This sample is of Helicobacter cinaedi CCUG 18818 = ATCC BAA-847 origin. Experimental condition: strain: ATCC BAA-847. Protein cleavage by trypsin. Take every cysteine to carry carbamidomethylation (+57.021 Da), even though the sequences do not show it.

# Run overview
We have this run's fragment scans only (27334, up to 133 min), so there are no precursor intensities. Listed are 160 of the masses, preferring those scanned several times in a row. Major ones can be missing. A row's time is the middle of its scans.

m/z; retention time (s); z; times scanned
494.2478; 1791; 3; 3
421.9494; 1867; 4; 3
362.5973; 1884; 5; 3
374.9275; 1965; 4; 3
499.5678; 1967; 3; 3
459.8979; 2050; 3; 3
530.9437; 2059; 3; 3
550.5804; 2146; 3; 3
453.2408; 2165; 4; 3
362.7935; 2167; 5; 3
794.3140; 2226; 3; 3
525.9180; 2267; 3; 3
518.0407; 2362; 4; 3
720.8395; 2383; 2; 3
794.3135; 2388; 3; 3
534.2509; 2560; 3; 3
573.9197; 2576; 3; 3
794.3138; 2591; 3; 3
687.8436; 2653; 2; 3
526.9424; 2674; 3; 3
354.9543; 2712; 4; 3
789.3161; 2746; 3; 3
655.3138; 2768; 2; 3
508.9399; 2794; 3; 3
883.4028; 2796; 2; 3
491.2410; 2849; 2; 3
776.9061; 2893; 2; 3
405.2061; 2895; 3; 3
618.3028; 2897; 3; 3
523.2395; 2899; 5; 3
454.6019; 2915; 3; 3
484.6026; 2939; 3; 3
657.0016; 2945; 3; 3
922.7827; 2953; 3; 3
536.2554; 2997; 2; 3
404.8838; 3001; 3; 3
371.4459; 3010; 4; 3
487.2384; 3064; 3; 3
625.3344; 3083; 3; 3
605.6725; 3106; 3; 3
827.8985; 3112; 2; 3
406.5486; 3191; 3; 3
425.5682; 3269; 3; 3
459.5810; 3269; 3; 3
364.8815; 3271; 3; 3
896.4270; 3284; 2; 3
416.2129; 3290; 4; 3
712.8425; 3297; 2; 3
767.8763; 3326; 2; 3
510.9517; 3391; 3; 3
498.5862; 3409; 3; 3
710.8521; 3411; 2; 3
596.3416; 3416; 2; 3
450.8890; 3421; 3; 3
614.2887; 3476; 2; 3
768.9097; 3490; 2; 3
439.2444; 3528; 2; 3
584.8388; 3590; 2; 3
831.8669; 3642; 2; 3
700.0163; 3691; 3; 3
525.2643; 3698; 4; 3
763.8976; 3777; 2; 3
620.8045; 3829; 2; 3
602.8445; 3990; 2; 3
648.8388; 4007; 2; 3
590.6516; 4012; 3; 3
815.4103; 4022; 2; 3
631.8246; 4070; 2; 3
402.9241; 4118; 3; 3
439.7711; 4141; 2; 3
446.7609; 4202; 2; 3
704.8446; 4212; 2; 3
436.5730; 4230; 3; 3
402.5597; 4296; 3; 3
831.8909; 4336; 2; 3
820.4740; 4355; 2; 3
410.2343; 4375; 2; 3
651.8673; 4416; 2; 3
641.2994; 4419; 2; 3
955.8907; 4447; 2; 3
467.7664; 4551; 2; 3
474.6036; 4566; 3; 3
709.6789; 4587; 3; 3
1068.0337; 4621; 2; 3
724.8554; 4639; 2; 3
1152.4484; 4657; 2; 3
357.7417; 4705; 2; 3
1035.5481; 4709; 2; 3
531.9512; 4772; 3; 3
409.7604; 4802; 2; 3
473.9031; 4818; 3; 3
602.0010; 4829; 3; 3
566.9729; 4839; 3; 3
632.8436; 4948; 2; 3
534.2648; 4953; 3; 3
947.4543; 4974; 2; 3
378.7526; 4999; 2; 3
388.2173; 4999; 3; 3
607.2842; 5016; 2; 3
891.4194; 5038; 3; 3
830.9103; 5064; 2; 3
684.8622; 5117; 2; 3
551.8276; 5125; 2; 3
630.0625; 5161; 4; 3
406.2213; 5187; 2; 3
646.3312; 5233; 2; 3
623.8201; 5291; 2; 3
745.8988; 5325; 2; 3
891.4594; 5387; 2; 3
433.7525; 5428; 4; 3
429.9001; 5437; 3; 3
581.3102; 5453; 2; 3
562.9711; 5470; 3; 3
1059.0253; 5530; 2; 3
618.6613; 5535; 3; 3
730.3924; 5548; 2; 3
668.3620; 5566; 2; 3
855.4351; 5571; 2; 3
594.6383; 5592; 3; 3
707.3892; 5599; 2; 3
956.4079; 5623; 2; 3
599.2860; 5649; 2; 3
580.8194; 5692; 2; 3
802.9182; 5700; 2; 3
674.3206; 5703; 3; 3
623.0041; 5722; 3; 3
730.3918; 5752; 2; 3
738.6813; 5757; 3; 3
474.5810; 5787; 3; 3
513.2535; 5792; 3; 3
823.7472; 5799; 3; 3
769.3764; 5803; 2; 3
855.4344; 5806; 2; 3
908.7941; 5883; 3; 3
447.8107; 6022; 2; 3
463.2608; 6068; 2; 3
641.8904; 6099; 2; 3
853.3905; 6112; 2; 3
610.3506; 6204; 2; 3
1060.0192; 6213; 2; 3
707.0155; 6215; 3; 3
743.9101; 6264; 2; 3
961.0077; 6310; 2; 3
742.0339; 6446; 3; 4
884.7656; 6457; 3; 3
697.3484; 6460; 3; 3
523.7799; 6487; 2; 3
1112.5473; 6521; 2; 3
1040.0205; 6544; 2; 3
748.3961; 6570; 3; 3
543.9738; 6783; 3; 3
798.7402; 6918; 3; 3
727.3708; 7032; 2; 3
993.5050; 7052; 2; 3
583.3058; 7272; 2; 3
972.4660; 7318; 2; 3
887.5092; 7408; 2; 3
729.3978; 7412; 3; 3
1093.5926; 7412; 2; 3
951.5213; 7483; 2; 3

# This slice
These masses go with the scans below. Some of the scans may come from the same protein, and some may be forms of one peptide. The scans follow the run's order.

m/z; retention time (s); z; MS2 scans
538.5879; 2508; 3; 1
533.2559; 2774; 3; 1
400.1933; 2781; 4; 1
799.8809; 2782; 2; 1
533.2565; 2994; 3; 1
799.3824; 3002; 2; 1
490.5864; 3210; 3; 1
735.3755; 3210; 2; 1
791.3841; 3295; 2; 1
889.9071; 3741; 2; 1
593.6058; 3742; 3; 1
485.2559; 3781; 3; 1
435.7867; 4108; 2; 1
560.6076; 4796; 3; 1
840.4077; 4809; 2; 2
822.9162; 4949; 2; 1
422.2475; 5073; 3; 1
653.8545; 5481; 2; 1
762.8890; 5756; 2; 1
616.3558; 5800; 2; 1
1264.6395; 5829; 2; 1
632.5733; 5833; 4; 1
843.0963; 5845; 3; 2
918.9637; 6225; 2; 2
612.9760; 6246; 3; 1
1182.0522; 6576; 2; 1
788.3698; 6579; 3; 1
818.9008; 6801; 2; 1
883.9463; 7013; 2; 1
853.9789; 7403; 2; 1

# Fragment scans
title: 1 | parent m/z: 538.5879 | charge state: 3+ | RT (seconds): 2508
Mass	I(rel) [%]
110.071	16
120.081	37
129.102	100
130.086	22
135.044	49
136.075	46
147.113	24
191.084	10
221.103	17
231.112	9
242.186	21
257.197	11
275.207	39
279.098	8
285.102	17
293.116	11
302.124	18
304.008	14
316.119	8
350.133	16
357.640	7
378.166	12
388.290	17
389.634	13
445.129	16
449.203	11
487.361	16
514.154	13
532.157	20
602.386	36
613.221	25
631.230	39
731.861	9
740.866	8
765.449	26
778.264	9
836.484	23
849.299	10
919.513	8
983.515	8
Possible identities:
- M[+15.9949]HCSVM[+15.9949]AYDVIKK | 0.99
Identified fragments: 147.113 is y1, 275.207 is y2, 388.290 is y3, 487.361 is y4, 602.386 is y5, 765.449 is y6, 836.484 is y7, 983.515 is y8, 285.102 is b2, 445.129 is b3, 532.157 is b4, 631.230 is b5, 316.119 is b5(2+), 778.264 is b6, 389.634 is b6(2+), 849.299 is b7, 129.102 is y1-18, 130.086 is y1-17, 257.197 is y2-18, 221.103 is b2-64, 514.154 is b4-18, 613.221 is b5-18, 242.186 is int IK, 279.098 is int YD, 350.133 is int AYD, 378.166 is int YDV, 449.203 is int AYDV, 110.071 is Imm-H, 136.075 is Imm-Y

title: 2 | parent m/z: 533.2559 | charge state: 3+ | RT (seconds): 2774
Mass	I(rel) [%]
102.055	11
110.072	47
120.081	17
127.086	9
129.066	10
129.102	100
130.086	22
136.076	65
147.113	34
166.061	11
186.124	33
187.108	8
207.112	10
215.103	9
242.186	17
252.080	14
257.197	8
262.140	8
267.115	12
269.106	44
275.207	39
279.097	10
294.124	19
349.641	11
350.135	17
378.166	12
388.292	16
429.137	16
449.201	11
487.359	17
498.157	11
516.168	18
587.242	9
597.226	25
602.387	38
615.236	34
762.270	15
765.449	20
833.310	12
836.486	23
Compared with scan 1, this peptide measures about 16.00 Da lighter. The peaks in common include that scan's y1, y2, y3, y4, y5, y6 and y7. Shifted by that mass: scan 1's b2 to 269.106, b3 to 429.137, b4 to 516.168, b5 to 615.236, b6 to 762.270.
Possible identities:
- MHCSVM[+15.9949]AYDVIKK | 0.99
Identified fragments: 147.113 is y1, 275.207 is y2, 388.292 is y3, 487.359 is y4, 602.387 is y5, 765.449 is y6, 836.486 is y7, 269.106 is b2, 429.137 is b3, 516.168 is b4, 615.236 is b5, 762.270 is b6, 833.310 is b7, 129.102 is y1-18, 130.086 is y1-17, 257.197 is y2-18, 498.157 is b4-18, 597.226 is b5-18, 587.242 is a5, 187.108 is int SV, 215.103 is int DV, 242.186 is int IK, 279.097 is int YD, 350.135 is int AYD, 378.166 is int YDV, 449.201 is int AYDV, 110.072 is Imm-H, 136.076 is Imm-Y

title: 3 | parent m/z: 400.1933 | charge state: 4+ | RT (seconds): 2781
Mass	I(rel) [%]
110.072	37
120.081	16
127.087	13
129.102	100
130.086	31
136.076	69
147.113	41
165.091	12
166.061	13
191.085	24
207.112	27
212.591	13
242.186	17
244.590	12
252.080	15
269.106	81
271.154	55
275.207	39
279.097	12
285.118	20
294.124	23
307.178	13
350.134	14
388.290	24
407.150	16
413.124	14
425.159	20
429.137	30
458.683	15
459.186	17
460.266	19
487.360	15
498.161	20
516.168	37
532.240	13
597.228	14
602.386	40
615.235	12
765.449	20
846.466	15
Same neutral mass as scan 2, in a different charge state and at about the same time. Shared peaks include scan 2's b4, b5, y1, y2, y3, y4, y5 and y6.
Possible identities:
- MHCSVM[+15.9949]AYDVIKK | 0.99
Identified fragments: 147.113 is y1, 275.207 is y2, 388.290 is y3, 487.360 is y4, 602.386 is y5, 765.449 is y6, 269.106 is b2, 429.137 is b3, 516.168 is b4, 615.235 is b5, 129.102 is y1-18, 130.086 is y1-17, 498.161 is b4-18, 597.228 is b5-18, 242.186 is int IK, 279.097 is int YD, 350.134 is int AYD, 110.072 is Imm-H, 136.076 is Imm-Y

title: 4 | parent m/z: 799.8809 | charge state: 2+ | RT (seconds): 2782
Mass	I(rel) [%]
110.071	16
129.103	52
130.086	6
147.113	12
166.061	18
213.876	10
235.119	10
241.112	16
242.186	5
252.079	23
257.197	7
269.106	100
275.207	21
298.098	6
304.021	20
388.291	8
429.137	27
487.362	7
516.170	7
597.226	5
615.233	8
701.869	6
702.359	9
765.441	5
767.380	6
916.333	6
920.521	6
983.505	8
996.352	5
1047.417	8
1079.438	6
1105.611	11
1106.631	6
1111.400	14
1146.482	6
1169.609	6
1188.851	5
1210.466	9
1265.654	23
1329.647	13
Possible identities:
- MHCSVM[+15.9949]AYDVIKK at M+1 | 0.99
Identified fragments: 147.113 is y1, 275.207 is y2, 388.291 is y3, 487.362 is y4, 765.441 is y6, 983.505 is y8, 1169.609 is y10, 1329.647 is y11, 269.106 is b2, 429.137 is b3, 516.170 is b4, 615.233 is b5, 1111.400 is b9, 1210.466 is b10, 129.103 is y1-18, 130.086 is y1-17, 257.197 is y2-18, 1265.654 is y11-64, 597.226 is b5-18, 241.112 is a2, 767.380 is parent-64(2+), 242.186 is int IK, 298.098 is int HC, 110.071 is Imm-H

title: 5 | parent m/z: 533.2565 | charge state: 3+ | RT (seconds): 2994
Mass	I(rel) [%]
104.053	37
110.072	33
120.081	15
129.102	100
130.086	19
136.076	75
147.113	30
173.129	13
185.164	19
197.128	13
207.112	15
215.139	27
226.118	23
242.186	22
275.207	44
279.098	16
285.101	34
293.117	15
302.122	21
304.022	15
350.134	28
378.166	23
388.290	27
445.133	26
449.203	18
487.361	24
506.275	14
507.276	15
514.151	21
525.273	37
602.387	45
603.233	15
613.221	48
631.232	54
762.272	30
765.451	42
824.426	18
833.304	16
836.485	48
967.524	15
The same precursor as scan 2, but 4 min later. A modification may sit on another residue here, which would move the fragments between the two sites. Recurring here: that scan's b7, y1, y2, y3, y4, y5, y6 and y7.
Possible identities:
- M[+15.9949]HCSVMAYDVIKK | 0.99
Identified fragments: 147.113 is y1, 275.207 is y2, 388.290 is y3, 487.361 is y4, 602.387 is y5, 765.451 is y6, 836.485 is y7, 967.524 is y8, 285.101 is b2, 445.133 is b3, 631.232 is b5, 762.272 is b6, 833.304 is b7, 129.102 is y1-18, 130.086 is y1-17, 514.151 is b4-18, 613.221 is b5-18, 603.233 is a5, 242.186 is int IK, 279.098 is int YD, 350.134 is int AYD, 378.166 is int YDV, 449.203 is int AYDV, 104.053 is Imm-M, 110.072 is Imm-H, 136.076 is Imm-Y

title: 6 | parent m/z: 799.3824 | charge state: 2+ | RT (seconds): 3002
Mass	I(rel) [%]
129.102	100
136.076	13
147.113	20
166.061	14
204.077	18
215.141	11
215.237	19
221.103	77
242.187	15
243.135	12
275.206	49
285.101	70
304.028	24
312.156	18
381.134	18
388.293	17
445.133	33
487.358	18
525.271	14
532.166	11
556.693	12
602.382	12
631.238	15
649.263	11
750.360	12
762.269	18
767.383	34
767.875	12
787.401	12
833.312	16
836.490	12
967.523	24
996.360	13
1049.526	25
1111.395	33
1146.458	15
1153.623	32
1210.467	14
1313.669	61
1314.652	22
Same neutral mass as scan 5, at another charge and at about the same time. The peaks in common include that scan's b7, y1, y2, y3, y4, y5, y7 and y8.
Possible identities:
- M[+15.9949]HCSVMAYDVIKK | 0.99
Identified fragments: 147.113 is y1, 275.206 is y2, 388.293 is y3, 487.358 is y4, 602.382 is y5, 836.490 is y7, 967.523 is y8, 1153.623 is y10, 1313.669 is y11, 285.101 is b2, 445.133 is b3, 532.166 is b4, 631.238 is b5, 762.269 is b6, 833.312 is b7, 996.360 is b8, 1111.395 is b9, 1210.467 is b10, 129.102 is y1-18, 221.103 is b2-64, 381.134 is b3-64, 767.383 is parent-64(2+), 242.187 is int IK, 136.076 is Imm-Y

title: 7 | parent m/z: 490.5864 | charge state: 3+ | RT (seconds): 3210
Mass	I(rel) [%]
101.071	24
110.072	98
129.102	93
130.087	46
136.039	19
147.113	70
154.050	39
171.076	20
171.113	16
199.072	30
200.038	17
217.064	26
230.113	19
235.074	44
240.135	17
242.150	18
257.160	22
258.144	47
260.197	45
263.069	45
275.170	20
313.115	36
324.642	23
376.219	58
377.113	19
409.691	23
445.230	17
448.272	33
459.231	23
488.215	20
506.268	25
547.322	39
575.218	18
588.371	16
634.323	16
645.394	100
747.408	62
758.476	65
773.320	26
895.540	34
Possible identities:
- M[+15.9949]DNPTHLGVLTQK | 0.99
Identified fragments: 147.113 is y1, 275.170 is y2, 376.219 is y3, 588.371 is y5, 645.394 is y6, 758.476 is y7, 895.540 is y8, 448.272 is y8(2+), 547.322 is y10(2+), 263.069 is b2, 377.113 is b3, 575.218 is b5, 129.102 is y1-18, 130.087 is y1-17, 257.160 is y2-18, 258.144 is y2-17, 199.072 is b2-64, 313.115 is b3-64, 235.074 is a2, 171.113 is int LG, 230.113 is int TQ, 101.071 is Imm-Q, 110.072 is Imm-H

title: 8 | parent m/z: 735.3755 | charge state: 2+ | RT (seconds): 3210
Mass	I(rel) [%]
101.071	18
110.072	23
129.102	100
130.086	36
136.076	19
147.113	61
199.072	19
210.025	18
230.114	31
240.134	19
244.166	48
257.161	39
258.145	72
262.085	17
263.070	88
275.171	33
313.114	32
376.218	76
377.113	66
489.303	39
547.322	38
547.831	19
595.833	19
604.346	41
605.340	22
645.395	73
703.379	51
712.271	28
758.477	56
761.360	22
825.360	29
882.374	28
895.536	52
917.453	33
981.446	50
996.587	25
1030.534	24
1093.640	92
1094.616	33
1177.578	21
The same neutral mass as scan 7, at another charge and at about the same time. Recurring here: scan 7's b3, y1, y2, y3, y6, y7, y8 and y10(2+).
Possible identities:
- M[+15.9949]DNPTHLGVLTQK | 0.99
Identified fragments: 147.113 is y1, 275.171 is y2, 376.218 is y3, 489.303 is y4, 645.395 is y6, 758.477 is y7, 895.536 is y8, 996.587 is y9, 1093.640 is y10, 547.322 is y10(2+), 604.346 is y11(2+), 263.070 is b2, 377.113 is b3, 712.271 is b6, 825.360 is b7, 882.374 is b8, 981.446 is b9, 129.102 is y1-18, 130.086 is y1-17, 257.161 is y2-18, 258.145 is y2-17, 595.833 is y11-17(2+), 199.072 is b2-64, 313.114 is b3-64, 761.360 is b7-64, 917.453 is b9-64, 1030.534 is b10-64, 1177.578 is b11-18, 703.379 is parent-64(2+), 230.114 is int TQ, 605.340 is int PTHLGV, 101.071 is Imm-Q, 110.072 is Imm-H

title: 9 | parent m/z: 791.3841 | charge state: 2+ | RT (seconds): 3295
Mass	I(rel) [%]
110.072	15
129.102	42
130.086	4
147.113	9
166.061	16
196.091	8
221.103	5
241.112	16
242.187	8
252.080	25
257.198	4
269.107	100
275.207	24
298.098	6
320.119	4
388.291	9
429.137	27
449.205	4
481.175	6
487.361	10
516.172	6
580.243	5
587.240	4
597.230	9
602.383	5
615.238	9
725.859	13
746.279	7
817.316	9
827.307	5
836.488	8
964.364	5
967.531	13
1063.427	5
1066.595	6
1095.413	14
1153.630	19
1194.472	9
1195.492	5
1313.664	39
Against scan 3, the neutral mass is about 15.99 Da lighter. Shared peaks include scan 3's b3, b4, b5, y1, y2, y3, y4 and y5.
Possible identities:
- MHCSVMAYDVIKK | 0.99
Identified fragments: 147.113 is y1, 275.207 is y2, 388.291 is y3, 487.361 is y4, 602.383 is y5, 836.488 is y7, 967.531 is y8, 1066.595 is y9, 1153.630 is y10, 1313.664 is y11, 725.859 is y12(2+), 269.107 is b2, 429.137 is b3, 516.172 is b4, 615.238 is b5, 746.279 is b6, 817.316 is b7, 1095.413 is b9, 1194.472 is b10, 129.102 is y1-18, 130.086 is y1-17, 257.198 is y2-18, 597.230 is b5-18, 241.112 is a2, 587.240 is a5, 242.187 is int IK, 298.098 is int HC, 449.205 is int AYDV, 481.175 is int MAYD, 110.072 is Imm-H

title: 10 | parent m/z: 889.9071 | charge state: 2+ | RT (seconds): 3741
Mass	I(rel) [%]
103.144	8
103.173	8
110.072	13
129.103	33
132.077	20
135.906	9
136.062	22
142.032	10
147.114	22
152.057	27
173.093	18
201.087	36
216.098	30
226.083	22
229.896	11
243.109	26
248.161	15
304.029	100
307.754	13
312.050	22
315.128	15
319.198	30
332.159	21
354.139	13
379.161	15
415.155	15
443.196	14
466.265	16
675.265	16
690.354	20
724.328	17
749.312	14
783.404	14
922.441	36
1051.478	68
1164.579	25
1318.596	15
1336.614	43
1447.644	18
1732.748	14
Possible identities:
- AENQGDIETMSHFATK | 0.99
Identified fragments: 147.114 is y1, 248.161 is y2, 319.198 is y3, 466.265 is y4, 690.354 is y6, 922.441 is y8, 1051.478 is y9, 1164.579 is y10, 1336.614 is y12, 201.087 is b2, 315.128 is b3, 443.196 is b4, 129.103 is y1-18, 1318.596 is y12-18, 1447.644 is y13-17, 724.328 is y13-17(2+), 173.093 is a2, 243.109 is int NQ, 415.155 is int NQGD, 110.072 is Imm-H

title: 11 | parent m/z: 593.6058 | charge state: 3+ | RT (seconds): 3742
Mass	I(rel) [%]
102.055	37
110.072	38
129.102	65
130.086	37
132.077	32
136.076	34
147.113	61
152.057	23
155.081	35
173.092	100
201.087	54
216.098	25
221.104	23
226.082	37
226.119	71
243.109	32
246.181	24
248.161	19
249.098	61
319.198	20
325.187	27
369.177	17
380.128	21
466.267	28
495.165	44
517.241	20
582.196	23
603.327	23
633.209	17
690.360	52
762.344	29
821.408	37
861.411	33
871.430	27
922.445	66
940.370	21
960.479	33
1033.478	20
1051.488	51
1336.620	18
Same neutral mass as scan 10, in a different charge state and at about the same time. Recurring here: scan 10's y1, y2, y3, y4, y6, y8, y9 and y12.
Possible identities:
- AENQGDIETMSHFATK | 0.99
Identified fragments: 147.113 is y1, 248.161 is y2, 319.198 is y3, 466.267 is y4, 603.327 is y5, 690.360 is y6, 922.445 is y8, 1051.488 is y9, 1336.620 is y12, 201.087 is b2, 129.102 is y1-18, 130.086 is y1-17, 1033.478 is y9-18, 517.241 is y9-18(2+), 173.092 is a2, 243.109 is int NQ, 102.055 is Imm-E, 110.072 is Imm-H

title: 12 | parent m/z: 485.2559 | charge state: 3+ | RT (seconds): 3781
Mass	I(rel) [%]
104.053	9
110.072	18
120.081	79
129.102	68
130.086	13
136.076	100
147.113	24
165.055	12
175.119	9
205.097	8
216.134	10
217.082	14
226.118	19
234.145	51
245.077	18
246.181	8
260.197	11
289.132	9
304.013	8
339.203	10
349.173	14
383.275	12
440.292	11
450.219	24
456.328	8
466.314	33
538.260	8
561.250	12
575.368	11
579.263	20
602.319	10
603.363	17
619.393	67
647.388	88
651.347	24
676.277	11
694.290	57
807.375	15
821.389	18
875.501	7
Possible identities:
- MDNPTHLGVLTQK | 0.60
Identified fragments: 147.113 is y1, 129.102 is y1-18, 130.086 is y1-17, 104.053 is Imm-M, 110.072 is Imm-H

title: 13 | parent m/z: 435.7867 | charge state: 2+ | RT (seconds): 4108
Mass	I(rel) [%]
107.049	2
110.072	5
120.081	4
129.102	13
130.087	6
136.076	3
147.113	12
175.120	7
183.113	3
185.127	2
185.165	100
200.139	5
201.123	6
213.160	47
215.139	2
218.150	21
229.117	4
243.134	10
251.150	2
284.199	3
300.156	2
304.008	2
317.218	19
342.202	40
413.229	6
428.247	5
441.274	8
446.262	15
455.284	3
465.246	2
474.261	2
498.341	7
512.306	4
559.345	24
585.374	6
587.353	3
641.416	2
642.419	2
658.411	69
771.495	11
Possible identities:
- VIVLEVAK | 0.99
Identified fragments: 147.113 is y1, 218.150 is y2, 317.218 is y3, 446.262 is y4, 559.345 is y5, 658.411 is y6, 771.495 is y7, 213.160 is b2, 129.102 is y1-18, 130.087 is y1-17, 200.139 is y2-18, 201.123 is y2-17, 428.247 is y4-18, 185.165 is a2, 215.139 is int LE-28, 229.117 is int EV, 243.134 is int LE, 300.156 is int EVA, 342.202 is int VLE, 441.274 is int VLEV, 455.284 is int IVLE

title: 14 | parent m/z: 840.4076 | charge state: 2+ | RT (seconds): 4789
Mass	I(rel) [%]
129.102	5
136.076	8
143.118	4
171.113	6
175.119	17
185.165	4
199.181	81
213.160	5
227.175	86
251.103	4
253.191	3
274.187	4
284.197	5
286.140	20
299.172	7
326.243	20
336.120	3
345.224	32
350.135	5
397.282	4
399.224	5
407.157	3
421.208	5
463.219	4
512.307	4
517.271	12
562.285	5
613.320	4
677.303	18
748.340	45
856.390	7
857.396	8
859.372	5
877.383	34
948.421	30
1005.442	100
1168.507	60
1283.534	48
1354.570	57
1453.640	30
Possible identities:
- LIVADYGAEACGDAVR | 0.99
Identified fragments: 175.119 is y1, 274.187 is y2, 345.224 is y3, 517.271 is y5, 677.303 is y6, 748.340 is y7, 877.383 is y8, 948.421 is y9, 1005.442 is y10, 1168.507 is y11, 1283.534 is y12, 1354.570 is y13, 1453.640 is y14, 227.175 is b2, 326.243 is b3, 397.282 is b4, 512.307 is b5, 859.372 is y8-18, 199.181 is a2, 143.118 is int VA-28, 171.113 is int VA, 185.165 is int IV-28, 213.160 is int IV, 284.197 is int IVA, 286.140 is int VAD, 336.120 is int DYG, 350.135 is int ADY, 399.224 is int IVAD, 407.157 is int ADYG, 136.076 is Imm-Y

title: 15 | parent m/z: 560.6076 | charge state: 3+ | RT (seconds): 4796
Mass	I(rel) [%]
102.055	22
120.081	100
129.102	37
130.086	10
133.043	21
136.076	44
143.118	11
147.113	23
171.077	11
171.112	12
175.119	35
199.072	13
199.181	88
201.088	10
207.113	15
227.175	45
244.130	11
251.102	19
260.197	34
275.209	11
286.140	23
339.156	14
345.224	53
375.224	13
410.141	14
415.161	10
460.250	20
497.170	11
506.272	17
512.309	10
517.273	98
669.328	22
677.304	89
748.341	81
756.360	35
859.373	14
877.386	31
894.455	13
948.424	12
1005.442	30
Same neutral mass as scan 14, at another charge and at about the same time. Shared peaks include scan 14's y1, y3, y5, y6, y7, y8, y9 and y10.
Possible identities:
- LIVADYGAEACGDAVR | 0.99
Identified fragments: 175.119 is y1, 345.224 is y3, 460.250 is y4, 517.273 is y5, 677.304 is y6, 339.156 is y6(2+), 748.341 is y7, 877.386 is y8, 948.424 is y9, 1005.442 is y10, 227.175 is b2, 512.309 is b5, 859.373 is y8-18, 199.181 is a2, 143.118 is int VA-28, 171.112 is int VA, 201.088 is int AE, 286.140 is int VAD, 102.055 is Imm-E, 133.043 is Imm-C(cam), 136.076 is Imm-Y

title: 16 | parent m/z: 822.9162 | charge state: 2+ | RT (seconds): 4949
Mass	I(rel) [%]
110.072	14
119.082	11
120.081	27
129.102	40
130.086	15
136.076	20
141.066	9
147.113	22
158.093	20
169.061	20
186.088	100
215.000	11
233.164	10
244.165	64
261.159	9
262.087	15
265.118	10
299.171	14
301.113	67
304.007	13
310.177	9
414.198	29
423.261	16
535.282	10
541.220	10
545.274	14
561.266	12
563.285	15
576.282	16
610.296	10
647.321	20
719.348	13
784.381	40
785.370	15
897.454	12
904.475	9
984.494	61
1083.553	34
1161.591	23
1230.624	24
Possible identities:
- NADLFVSIHANSMPK at M+1 | 0.99
Identified fragments: 147.113 is y1, 244.165 is y2, 576.282 is y5, 647.321 is y6, 784.381 is y7, 897.454 is y8, 984.494 is y9, 1083.553 is y10, 1230.624 is y11, 186.088 is b2, 301.113 is b3, 414.198 is b4, 561.266 is b5, 129.102 is y1-18, 130.086 is y1-17, 169.061 is b2-17, 158.093 is a2, 233.164 is int LF-28, 261.159 is int LF, 110.072 is Imm-H, 120.081 is Imm-F

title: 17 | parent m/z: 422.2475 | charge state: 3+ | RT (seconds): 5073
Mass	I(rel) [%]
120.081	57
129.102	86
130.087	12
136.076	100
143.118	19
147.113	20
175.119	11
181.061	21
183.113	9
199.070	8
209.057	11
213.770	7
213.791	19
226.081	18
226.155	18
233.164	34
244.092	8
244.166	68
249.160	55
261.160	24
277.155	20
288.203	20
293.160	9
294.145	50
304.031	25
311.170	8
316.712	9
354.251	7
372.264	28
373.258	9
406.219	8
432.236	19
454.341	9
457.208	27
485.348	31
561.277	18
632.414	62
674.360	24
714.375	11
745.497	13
Possible identities:
- ENLYIFIKPK | 0.99
Identified fragments: 147.113 is y1, 244.166 is y2, 372.264 is y3, 485.348 is y4, 632.414 is y5, 316.712 is y5(2+), 745.497 is y6, 373.258 is y6(2+), 244.092 is b2, 129.102 is y1-18, 130.087 is y1-17, 226.155 is y2-18, 354.251 is y3-18, 226.081 is b2-18, 233.164 is int IF-28, 249.160 is int LY-28, 261.160 is int IF, 277.155 is int LY, 120.081 is Imm-F, 136.076 is Imm-Y

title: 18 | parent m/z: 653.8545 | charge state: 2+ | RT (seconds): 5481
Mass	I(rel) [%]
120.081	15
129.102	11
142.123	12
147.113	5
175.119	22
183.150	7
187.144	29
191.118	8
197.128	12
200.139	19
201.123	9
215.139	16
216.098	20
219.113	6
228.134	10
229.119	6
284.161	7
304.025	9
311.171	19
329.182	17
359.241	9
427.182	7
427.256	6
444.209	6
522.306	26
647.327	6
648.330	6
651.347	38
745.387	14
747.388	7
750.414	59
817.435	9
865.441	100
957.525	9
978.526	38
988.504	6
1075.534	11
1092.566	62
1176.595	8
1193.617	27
Possible identities:
- ITNLDVEYALR | 0.99
Identified fragments: 175.119 is y1, 359.241 is y3, 522.306 is y4, 651.347 is y5, 750.414 is y6, 865.441 is y7, 978.526 is y8, 1092.566 is y9, 1193.617 is y10, 215.139 is b2, 329.182 is b3, 1075.534 is y9-17, 1176.595 is y10-17, 197.128 is b2-18, 311.171 is b3-18, 187.144 is a2, 200.139 is int NL-28, 201.123 is int LD-28, 216.098 is int TN, 228.134 is int NL, 229.119 is int LD, 444.209 is int TNLD

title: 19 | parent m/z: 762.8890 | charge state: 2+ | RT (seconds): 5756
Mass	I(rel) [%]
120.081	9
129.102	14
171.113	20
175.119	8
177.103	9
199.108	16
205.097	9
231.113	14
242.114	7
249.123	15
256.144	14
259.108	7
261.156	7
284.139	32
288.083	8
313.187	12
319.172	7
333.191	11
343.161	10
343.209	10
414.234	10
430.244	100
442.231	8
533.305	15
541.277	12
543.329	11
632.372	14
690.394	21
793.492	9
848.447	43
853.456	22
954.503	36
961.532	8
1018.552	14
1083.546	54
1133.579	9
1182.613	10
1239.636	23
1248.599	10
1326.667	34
Possible identities:
- TPSGVETYFLSPAR | 0.99
Identified fragments: 175.119 is y1, 343.209 is y3, 430.244 is y4, 543.329 is y5, 690.394 is y6, 853.456 is y7, 954.503 is y8, 1083.546 is y9, 1182.613 is y10, 1239.636 is y11, 1326.667 is y12, 199.108 is b2, 343.161 is b4, 442.231 is b5, 171.113 is a2, 414.234 is a5, 242.114 is int PSG, 120.081 is Imm-F

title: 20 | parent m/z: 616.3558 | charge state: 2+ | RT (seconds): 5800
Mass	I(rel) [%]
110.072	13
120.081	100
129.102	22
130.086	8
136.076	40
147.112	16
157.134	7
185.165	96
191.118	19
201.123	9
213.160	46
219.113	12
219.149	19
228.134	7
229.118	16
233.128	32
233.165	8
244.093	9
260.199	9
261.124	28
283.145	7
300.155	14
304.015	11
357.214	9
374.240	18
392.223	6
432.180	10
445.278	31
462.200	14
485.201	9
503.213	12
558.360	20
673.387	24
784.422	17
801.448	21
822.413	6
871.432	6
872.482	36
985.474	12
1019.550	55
Possible identities:
- IVFAQDIANLK | 0.99
Identified fragments: 147.112 is y1, 260.199 is y2, 374.240 is y3, 445.278 is y4, 558.360 is y5, 673.387 is y6, 801.448 is y7, 872.482 is y8, 1019.550 is y9, 213.160 is b2, 129.102 is y1-18, 130.086 is y1-17, 357.214 is y3-17, 784.422 is y7-17, 392.223 is y7-18(2+), 185.165 is a2, 191.118 is int FA-28, 201.123 is int DI-28, 219.113 is int FA, 228.134 is int NL, 229.118 is int DI, 244.093 is int QD, 300.155 is int DIA, 462.200 is int FAQD, 120.081 is Imm-F

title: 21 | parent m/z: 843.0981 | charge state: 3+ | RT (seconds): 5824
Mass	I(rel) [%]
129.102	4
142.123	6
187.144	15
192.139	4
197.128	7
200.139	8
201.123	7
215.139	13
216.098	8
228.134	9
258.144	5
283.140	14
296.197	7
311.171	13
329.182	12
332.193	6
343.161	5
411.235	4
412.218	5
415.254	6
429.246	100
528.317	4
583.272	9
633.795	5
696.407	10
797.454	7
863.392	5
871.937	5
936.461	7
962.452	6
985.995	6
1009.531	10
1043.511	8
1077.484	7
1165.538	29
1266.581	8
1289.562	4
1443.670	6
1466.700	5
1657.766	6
Possible identities:
- ITNLDVEYALRDDPDTPAVPGQK | 0.99
Identified fragments: 332.193 is y3, 429.246 is y4, 528.317 is y5, 696.407 is y7, 797.454 is y8, 1009.531 is y10, 871.937 is y16(2+), 936.461 is y17(2+), 985.995 is y18(2+), 1043.511 is y19(2+), 215.139 is b2, 329.182 is b3, 129.102 is y1-18, 258.144 is y2-17, 411.235 is y4-18, 412.218 is y4-17, 197.128 is b2-18, 311.171 is b3-18, 187.144 is a2, 200.139 is int NL-28, 216.098 is int TN, 228.134 is int NL, 283.140 is int PGQ, 343.161 is int NLD

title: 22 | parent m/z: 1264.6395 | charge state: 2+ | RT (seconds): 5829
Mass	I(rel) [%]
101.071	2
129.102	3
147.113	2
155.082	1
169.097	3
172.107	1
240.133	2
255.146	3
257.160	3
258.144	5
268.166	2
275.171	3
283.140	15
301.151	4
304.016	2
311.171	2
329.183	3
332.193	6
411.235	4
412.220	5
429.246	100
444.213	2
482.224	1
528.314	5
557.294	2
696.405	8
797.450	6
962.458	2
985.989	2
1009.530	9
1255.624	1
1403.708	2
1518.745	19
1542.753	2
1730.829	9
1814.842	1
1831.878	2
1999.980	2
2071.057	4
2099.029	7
Possible identities:
- ITNLDVEYALRDDPDTPAVPGQK at M+1 | 0.99
Identified fragments: 147.113 is y1, 275.171 is y2, 332.193 is y3, 429.246 is y4, 528.314 is y5, 696.405 is y7, 797.450 is y8, 1009.530 is y10, 985.989 is y18(2+), 329.183 is b3, 557.294 is b5, 1403.708 is b12, 1518.745 is b13, 1730.829 is b15, 1831.878 is b16, 1999.980 is b18, 2099.029 is b19, 129.102 is y1-18, 257.160 is y2-18, 258.144 is y2-17, 411.235 is y4-18, 412.220 is y4-17, 311.171 is b3-18, 1814.842 is b16-17, 1255.624 is parent-17(2+), 155.082 is int PG, 169.097 is int PA, 268.166 is int PAV, 283.140 is int PGQ, 482.224 is int PDTPA, 101.071 is Imm-Q

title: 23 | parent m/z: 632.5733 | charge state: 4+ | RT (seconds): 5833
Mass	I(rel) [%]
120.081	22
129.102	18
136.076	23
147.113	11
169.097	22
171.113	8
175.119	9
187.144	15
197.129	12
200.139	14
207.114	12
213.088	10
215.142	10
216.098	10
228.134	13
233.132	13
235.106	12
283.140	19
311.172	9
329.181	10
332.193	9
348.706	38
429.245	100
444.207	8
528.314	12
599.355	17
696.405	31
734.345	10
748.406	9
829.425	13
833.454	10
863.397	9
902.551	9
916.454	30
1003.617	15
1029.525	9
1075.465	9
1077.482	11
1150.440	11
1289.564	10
Same neutral mass as scan 21, in a different charge state and at about the same time. Shared peaks include that scan's b2, b3, y3, y4, y5 and y7.
Possible identities:
- ITNLDVEYALRDDPDTPAVPGQK | 0.90
Identified fragments: 147.113 is y1, 332.193 is y3, 429.245 is y4, 528.314 is y5, 599.355 is y6, 696.405 is y7, 348.706 is y7(2+), 215.142 is b2, 329.181 is b3, 129.102 is y1-18, 197.129 is b2-18, 311.172 is b3-18, 187.144 is a2, 169.097 is int PA, 171.113 is int AV, 200.139 is int NL-28, 207.114 is int YA-28, 213.088 is int DP, 216.098 is int TN, 228.134 is int NL, 235.106 is int YA, 283.140 is int PGQ, 444.207 is int TNLD, 136.076 is Imm-Y

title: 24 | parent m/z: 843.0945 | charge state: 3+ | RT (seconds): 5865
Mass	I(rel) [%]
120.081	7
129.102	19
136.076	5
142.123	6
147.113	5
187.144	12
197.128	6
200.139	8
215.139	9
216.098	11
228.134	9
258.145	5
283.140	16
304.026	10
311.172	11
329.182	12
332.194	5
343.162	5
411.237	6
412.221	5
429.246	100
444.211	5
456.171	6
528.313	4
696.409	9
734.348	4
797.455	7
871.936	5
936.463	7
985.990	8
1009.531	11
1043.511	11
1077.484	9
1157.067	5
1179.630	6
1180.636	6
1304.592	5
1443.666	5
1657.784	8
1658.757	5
The same neutral mass as scan 23, at another charge. Recurring here: scan 23's b2, b3, y1, y3, y4, y5 and y7.
Possible identities:
- ITNLDVEYALRDDPDTPAVPGQK | 0.99
Identified fragments: 147.113 is y1, 332.194 is y3, 429.246 is y4, 528.313 is y5, 696.409 is y7, 797.455 is y8, 1009.531 is y10, 871.936 is y16(2+), 936.463 is y17(2+), 985.990 is y18(2+), 1043.511 is y19(2+), 1157.067 is y21(2+), 215.139 is b2, 329.182 is b3, 129.102 is y1-18, 258.145 is y2-17, 411.237 is y4-18, 412.221 is y4-17, 197.128 is b2-18, 311.172 is b3-18, 187.144 is a2, 200.139 is int NL-28, 216.098 is int TN, 228.134 is int NL, 283.140 is int PGQ, 343.162 is int NLD, 444.211 is int TNLD, 136.076 is Imm-Y

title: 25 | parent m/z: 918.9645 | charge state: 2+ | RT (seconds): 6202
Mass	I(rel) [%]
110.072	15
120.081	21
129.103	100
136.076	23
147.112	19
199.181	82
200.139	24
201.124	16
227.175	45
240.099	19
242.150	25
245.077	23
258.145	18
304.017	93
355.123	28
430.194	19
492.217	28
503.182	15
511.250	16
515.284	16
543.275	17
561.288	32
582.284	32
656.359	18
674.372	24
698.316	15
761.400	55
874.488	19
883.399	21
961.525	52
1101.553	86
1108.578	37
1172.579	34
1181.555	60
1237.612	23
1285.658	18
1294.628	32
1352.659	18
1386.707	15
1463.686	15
Possible identities:
- AKN[+0.9840]DLIGGALWDAYSNK | 0.95
Identified fragments: 147.112 is y1, 511.250 is y4, 582.284 is y5, 883.399 is y7, 1181.555 is y11, 1294.628 is y12, 200.139 is b2, 430.194 is b4, 543.275 is b5, 656.359 is b6, 129.103 is y1-18, 1237.612 is b12-18, 515.284 is a5, 242.150 is int GAL, 136.076 is Imm-Y

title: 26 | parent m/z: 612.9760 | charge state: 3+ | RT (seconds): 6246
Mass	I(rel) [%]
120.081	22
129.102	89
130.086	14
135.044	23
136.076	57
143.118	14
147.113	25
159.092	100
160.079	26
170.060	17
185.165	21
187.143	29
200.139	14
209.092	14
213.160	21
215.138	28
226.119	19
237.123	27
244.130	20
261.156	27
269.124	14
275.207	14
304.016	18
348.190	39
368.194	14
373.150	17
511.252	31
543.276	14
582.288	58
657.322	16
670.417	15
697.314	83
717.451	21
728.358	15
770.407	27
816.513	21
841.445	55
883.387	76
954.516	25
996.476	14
Same neutral mass as scan 25, in a different charge state. Shared peaks include that scan's b2, b5, y1, y4, y5 and y7.
Possible identities:
- AKN[+0.9840]DLIGGALWDAYSNK | 0.95
Identified fragments: 147.113 is y1, 261.156 is y2, 348.190 is y3, 511.252 is y4, 582.288 is y5, 697.314 is y6, 883.387 is y7, 996.476 is y8, 200.139 is b2, 543.276 is b5, 770.407 is b8, 841.445 is b9, 954.516 is b10, 129.102 is y1-18, 130.086 is y1-17, 244.130 is y2-17, 373.150 is int WDA, 136.076 is Imm-Y, 159.092 is Imm-W

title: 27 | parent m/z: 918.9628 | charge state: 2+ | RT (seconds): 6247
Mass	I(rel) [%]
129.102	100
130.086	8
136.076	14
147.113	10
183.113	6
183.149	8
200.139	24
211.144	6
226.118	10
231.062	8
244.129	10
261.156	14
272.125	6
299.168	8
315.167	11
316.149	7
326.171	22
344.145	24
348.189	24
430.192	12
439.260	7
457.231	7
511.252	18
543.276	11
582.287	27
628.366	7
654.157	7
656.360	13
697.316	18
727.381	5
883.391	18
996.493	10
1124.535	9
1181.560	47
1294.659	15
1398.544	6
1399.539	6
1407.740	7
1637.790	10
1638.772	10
Same precursor as scan 25. Recurring here: that scan's b4, b5, b6, y1, y4, y5, y7 and y11.
Possible identities:
- AKN[+0.9840]DLIGGALWDAYSNK | 0.99
Identified fragments: 147.113 is y1, 261.156 is y2, 348.189 is y3, 511.252 is y4, 582.287 is y5, 697.316 is y6, 883.391 is y7, 996.493 is y8, 1124.535 is y10, 1181.560 is y11, 1294.659 is y12, 1407.740 is y13, 1637.790 is y15, 200.139 is b2, 315.167 is b3, 430.192 is b4, 543.276 is b5, 656.360 is b6, 129.102 is y1-18, 130.086 is y1-17, 244.129 is y2-17, 183.113 is b2-17, 628.366 is a6, 231.062 is int N[+0.9840]D, 344.145 is int N[+0.9840]DL, 457.231 is int N[+0.9840]DLI, 136.076 is Imm-Y

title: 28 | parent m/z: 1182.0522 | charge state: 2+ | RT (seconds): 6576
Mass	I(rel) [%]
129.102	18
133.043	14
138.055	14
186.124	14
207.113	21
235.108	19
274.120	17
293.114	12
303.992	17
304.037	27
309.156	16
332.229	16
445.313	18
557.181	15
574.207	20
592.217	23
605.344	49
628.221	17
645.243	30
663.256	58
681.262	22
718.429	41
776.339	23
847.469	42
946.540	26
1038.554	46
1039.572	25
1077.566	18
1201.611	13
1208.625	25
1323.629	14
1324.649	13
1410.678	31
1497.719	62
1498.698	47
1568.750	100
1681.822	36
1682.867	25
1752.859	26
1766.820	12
Possible identities:
- SFGCGTAIASSDMMVELCLGKK at M+1 | 0.99
Identified fragments: 332.229 is y3, 445.313 is y4, 605.344 is y5, 718.429 is y6, 847.469 is y7, 946.540 is y8, 1077.566 is y9, 1208.625 is y10, 1323.629 is y11, 1410.678 is y12, 1497.719 is y13, 1568.750 is y14, 1681.822 is y15, 1752.859 is y16, 235.108 is b2, 681.262 is b7, 129.102 is y1-18, 274.120 is b3-18, 592.217 is b6-18, 663.256 is b7-18, 776.339 is b8-18, 207.113 is a2, 186.124 is int GK, 133.043 is Imm-C(cam)

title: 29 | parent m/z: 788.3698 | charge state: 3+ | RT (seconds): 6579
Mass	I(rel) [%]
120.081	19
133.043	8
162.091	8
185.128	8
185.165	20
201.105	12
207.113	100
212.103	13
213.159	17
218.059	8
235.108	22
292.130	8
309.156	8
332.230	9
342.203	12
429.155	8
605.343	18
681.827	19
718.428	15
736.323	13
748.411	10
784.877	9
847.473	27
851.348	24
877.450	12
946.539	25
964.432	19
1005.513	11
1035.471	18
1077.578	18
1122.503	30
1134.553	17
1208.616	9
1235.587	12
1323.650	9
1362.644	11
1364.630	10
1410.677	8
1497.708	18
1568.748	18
Possible identities:
- SFGCGTAIASSDMMVELCLGKK at M+1 | 0.99
Identified fragments: 332.230 is y3, 605.343 is y5, 718.428 is y6, 847.473 is y7, 946.539 is y8, 1077.578 is y9, 1208.616 is y10, 1323.650 is y11, 1410.677 is y12, 1497.708 is y13, 1568.748 is y14, 784.877 is y14(2+), 235.108 is b2, 292.130 is b3, 207.113 is a2, 185.128 is int AI, 218.059 is int GC, 342.203 is int VEL, 120.081 is Imm-F, 133.043 is Imm-C(cam)

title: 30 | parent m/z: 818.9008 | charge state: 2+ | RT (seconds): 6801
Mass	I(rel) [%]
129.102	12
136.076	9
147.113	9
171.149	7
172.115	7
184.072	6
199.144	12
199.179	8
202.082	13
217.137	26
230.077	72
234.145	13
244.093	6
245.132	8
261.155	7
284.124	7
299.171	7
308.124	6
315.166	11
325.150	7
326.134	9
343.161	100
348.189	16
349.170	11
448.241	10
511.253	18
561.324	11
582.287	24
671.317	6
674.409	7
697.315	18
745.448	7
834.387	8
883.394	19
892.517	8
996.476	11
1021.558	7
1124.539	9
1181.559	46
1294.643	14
Compared with scan 26, the neutral mass is about 200.12 Da lighter. The peaks in common include scan 26's y1, y2, y3, y4, y5, y6, y7 and y8. Moved by the same mass: scan 26's b5 to 343.161 (b3 here).
Possible identities:
- NDLIGGALWDAYSNK | 0.99
Identified fragments: 147.113 is y1, 261.155 is y2, 348.189 is y3, 511.253 is y4, 582.287 is y5, 697.315 is y6, 883.394 is y7, 996.476 is y8, 1124.539 is y10, 1181.559 is y11, 1294.643 is y12, 230.077 is b2, 343.161 is b3, 129.102 is y1-18, 325.150 is b3-18, 326.134 is b3-17, 202.082 is a2, 315.166 is a3, 299.171 is int IGGA, 136.076 is Imm-Y

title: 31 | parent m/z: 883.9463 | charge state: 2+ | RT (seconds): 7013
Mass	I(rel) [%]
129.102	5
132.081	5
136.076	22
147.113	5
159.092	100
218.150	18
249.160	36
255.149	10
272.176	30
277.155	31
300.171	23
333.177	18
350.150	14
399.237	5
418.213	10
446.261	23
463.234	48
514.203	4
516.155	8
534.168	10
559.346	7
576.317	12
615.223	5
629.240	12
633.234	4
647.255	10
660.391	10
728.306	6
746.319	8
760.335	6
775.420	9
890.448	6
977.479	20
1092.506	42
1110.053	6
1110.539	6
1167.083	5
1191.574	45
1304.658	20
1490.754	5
Possible identities:
- LYWLVDSDDTIIDAK | 0.99
Identified fragments: 147.113 is y1, 218.150 is y2, 333.177 is y3, 446.261 is y4, 559.346 is y5, 660.391 is y6, 775.420 is y7, 890.448 is y8, 977.479 is y9, 1092.506 is y10, 1191.574 is y11, 1304.658 is y12, 277.155 is b2, 463.234 is b3, 576.317 is b4, 129.102 is y1-18, 249.160 is a2, 272.176 is int WL-28, 300.171 is int WL, 350.150 is int YW, 399.237 is int WLV, 136.076 is Imm-Y, 159.092 is Imm-W

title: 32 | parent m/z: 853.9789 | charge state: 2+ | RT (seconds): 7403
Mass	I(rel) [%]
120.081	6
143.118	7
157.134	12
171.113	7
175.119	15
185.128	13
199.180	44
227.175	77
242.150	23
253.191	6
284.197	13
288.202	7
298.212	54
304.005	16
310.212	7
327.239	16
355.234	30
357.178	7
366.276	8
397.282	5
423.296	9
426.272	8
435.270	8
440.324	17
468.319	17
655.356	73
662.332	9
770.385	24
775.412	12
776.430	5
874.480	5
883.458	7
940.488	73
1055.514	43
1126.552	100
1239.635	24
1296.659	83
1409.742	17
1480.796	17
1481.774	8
Possible identities:
- LLALGIADGIDGYFLR | 0.99
Identified fragments: 175.119 is y1, 288.202 is y2, 435.270 is y3, 655.356 is y5, 770.385 is y6, 883.458 is y7, 940.488 is y8, 1055.514 is y9, 1126.552 is y10, 1239.635 is y11, 1296.659 is y12, 1409.742 is y13, 227.175 is b2, 298.212 is b3, 468.319 is b5, 199.180 is a2, 440.324 is a5, 143.118 is int LG-28, 157.134 is int LA-28, 171.113 is int LG, 185.128 is int LA, 242.150 is int ALG, 284.197 is int LGI, 355.234 is int LALG, 357.178 is int GIAD, 120.081 is Imm-F

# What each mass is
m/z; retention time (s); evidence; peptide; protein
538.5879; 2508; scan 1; M[+15.9949]HCSVM[+15.9949]AYDVIKK; Nitrogen fixation protein NifU (A0AAI8MLA6)
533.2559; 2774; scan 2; MHCSVM[+15.9949]AYDVIKK; Nitrogen fixation protein NifU (A0AAI8MLA6)
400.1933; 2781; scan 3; MHCSVM[+15.9949]AYDVIKK; Nitrogen fixation protein NifU (A0AAI8MLA6)
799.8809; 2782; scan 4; MHCSVM[+15.9949]AYDVIKK at M+1; Nitrogen fixation protein NifU (A0AAI8MLA6)
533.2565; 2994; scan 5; M[+15.9949]HCSVMAYDVIKK; Nitrogen fixation protein NifU (A0AAI8MLA6)
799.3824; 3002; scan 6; M[+15.9949]HCSVMAYDVIKK; Nitrogen fixation protein NifU (A0AAI8MLA6)
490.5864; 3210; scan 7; M[+15.9949]DNPTHLGVLTQK; Nitrogen fixation protein NifU (A0AAI8MLA6)
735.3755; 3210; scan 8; M[+15.9949]DNPTHLGVLTQK; Nitrogen fixation protein NifU (A0AAI8MLA6)
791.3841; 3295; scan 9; MHCSVMAYDVIKK; Nitrogen fixation protein NifU (A0AAI8MLA6)
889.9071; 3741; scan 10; AENQGDIETMSHFATK; N-acetylmuramoyl-L-alanine amidase (A0ABN0BCB0)
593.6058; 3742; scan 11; AENQGDIETMSHFATK; N-acetylmuramoyl-L-alanine amidase (A0ABN0BCB0)
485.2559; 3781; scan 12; MDNPTHLGVLTQK (uncertain); Nitrogen fixation protein NifU (A0AAI8MLA6), if the peptide is right
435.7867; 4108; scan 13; VIVLEVAK; N-acetylmuramoyl-L-alanine amidase (A0ABN0BCB0)
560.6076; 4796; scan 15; LIVADYGAEACGDAVR; Nitrogen fixation protein NifU (A0AAI8MLA6)
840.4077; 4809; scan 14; LIVADYGAEACGDAVR; Nitrogen fixation protein NifU (A0AAI8MLA6)
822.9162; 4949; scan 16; NADLFVSIHANSMPK at M+1; N-acetylmuramoyl-L-alanine amidase (A0ABN0BCB0)
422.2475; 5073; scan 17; ENLYIFIKPK; N-acetylmuramoyl-L-alanine amidase (A0ABN0BCB0)
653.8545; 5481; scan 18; ITNLDVEYALR; Nitrogen fixation protein NifU (A0AAI8MLA6)
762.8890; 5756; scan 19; TPSGVETYFLSPAR; N-acetylmuramoyl-L-alanine amidase (A0ABN0BCB0)
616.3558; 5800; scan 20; IVFAQDIANLK; N-acetylmuramoyl-L-alanine amidase (A0ABN0BCB0)
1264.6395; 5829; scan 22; ITNLDVEYALRDDPDTPAVPGQK at M+1; Nitrogen fixation protein NifU (A0AAI8MLA6)
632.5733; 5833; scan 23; ITNLDVEYALRDDPDTPAVPGQK; Nitrogen fixation protein NifU (A0AAI8MLA6)
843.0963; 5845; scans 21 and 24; ITNLDVEYALRDDPDTPAVPGQK; Nitrogen fixation protein NifU (A0AAI8MLA6)
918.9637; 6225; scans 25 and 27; AKN[+0.9840]DLIGGALWDAYSNK; Nitrogen fixation protein NifU (A0AAI8MLA6)
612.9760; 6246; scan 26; AKN[+0.9840]DLIGGALWDAYSNK; Nitrogen fixation protein NifU (A0AAI8MLA6)
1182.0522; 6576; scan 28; SFGCGTAIASSDMMVELCLGKK at M+1; Nitrogen fixation protein NifU (A0AAI8MLA6)
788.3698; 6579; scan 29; SFGCGTAIASSDMMVELCLGKK at M+1; Nitrogen fixation protein NifU (A0AAI8MLA6)
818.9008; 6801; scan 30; NDLIGGALWDAYSNK; Nitrogen fixation protein NifU (A0AAI8MLA6)
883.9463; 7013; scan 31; LYWLVDSDDTIIDAK; Nitrogen fixation protein NifU (A0AAI8MLA6)
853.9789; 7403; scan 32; LLALGIADGIDGYFLR; N-acetylmuramoyl-L-alanine amidase (A0ABN0BCB0)

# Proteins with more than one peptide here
- Scans 1, 2, 3, 4, 5, 6, 7, 8, 9, 14, 15, 18, 21, 22, 23, 24, 25, 26, 27, 28, 29, 30 and 31: 9 peptides of Nitrogen fixation protein NifU (HCBAA847_0472, A0AAI8MLA6). These scans cover residues 2-18, 23-35, 44-74, 77-98 and 105-140 of its 324 residues. Scan 12 may belong here too.
- Scans 10, 11, 13, 16, 17, 19, 20 and 32: 7 peptides of N-acetylmuramoyl-L-alanine amidase (HCCG_01821, A0ABN0BCB0). These scans cover residues 35-45, 108-117, 210-217, 253-267, 272-285, 295-310 and 390-405 of its 407 residues.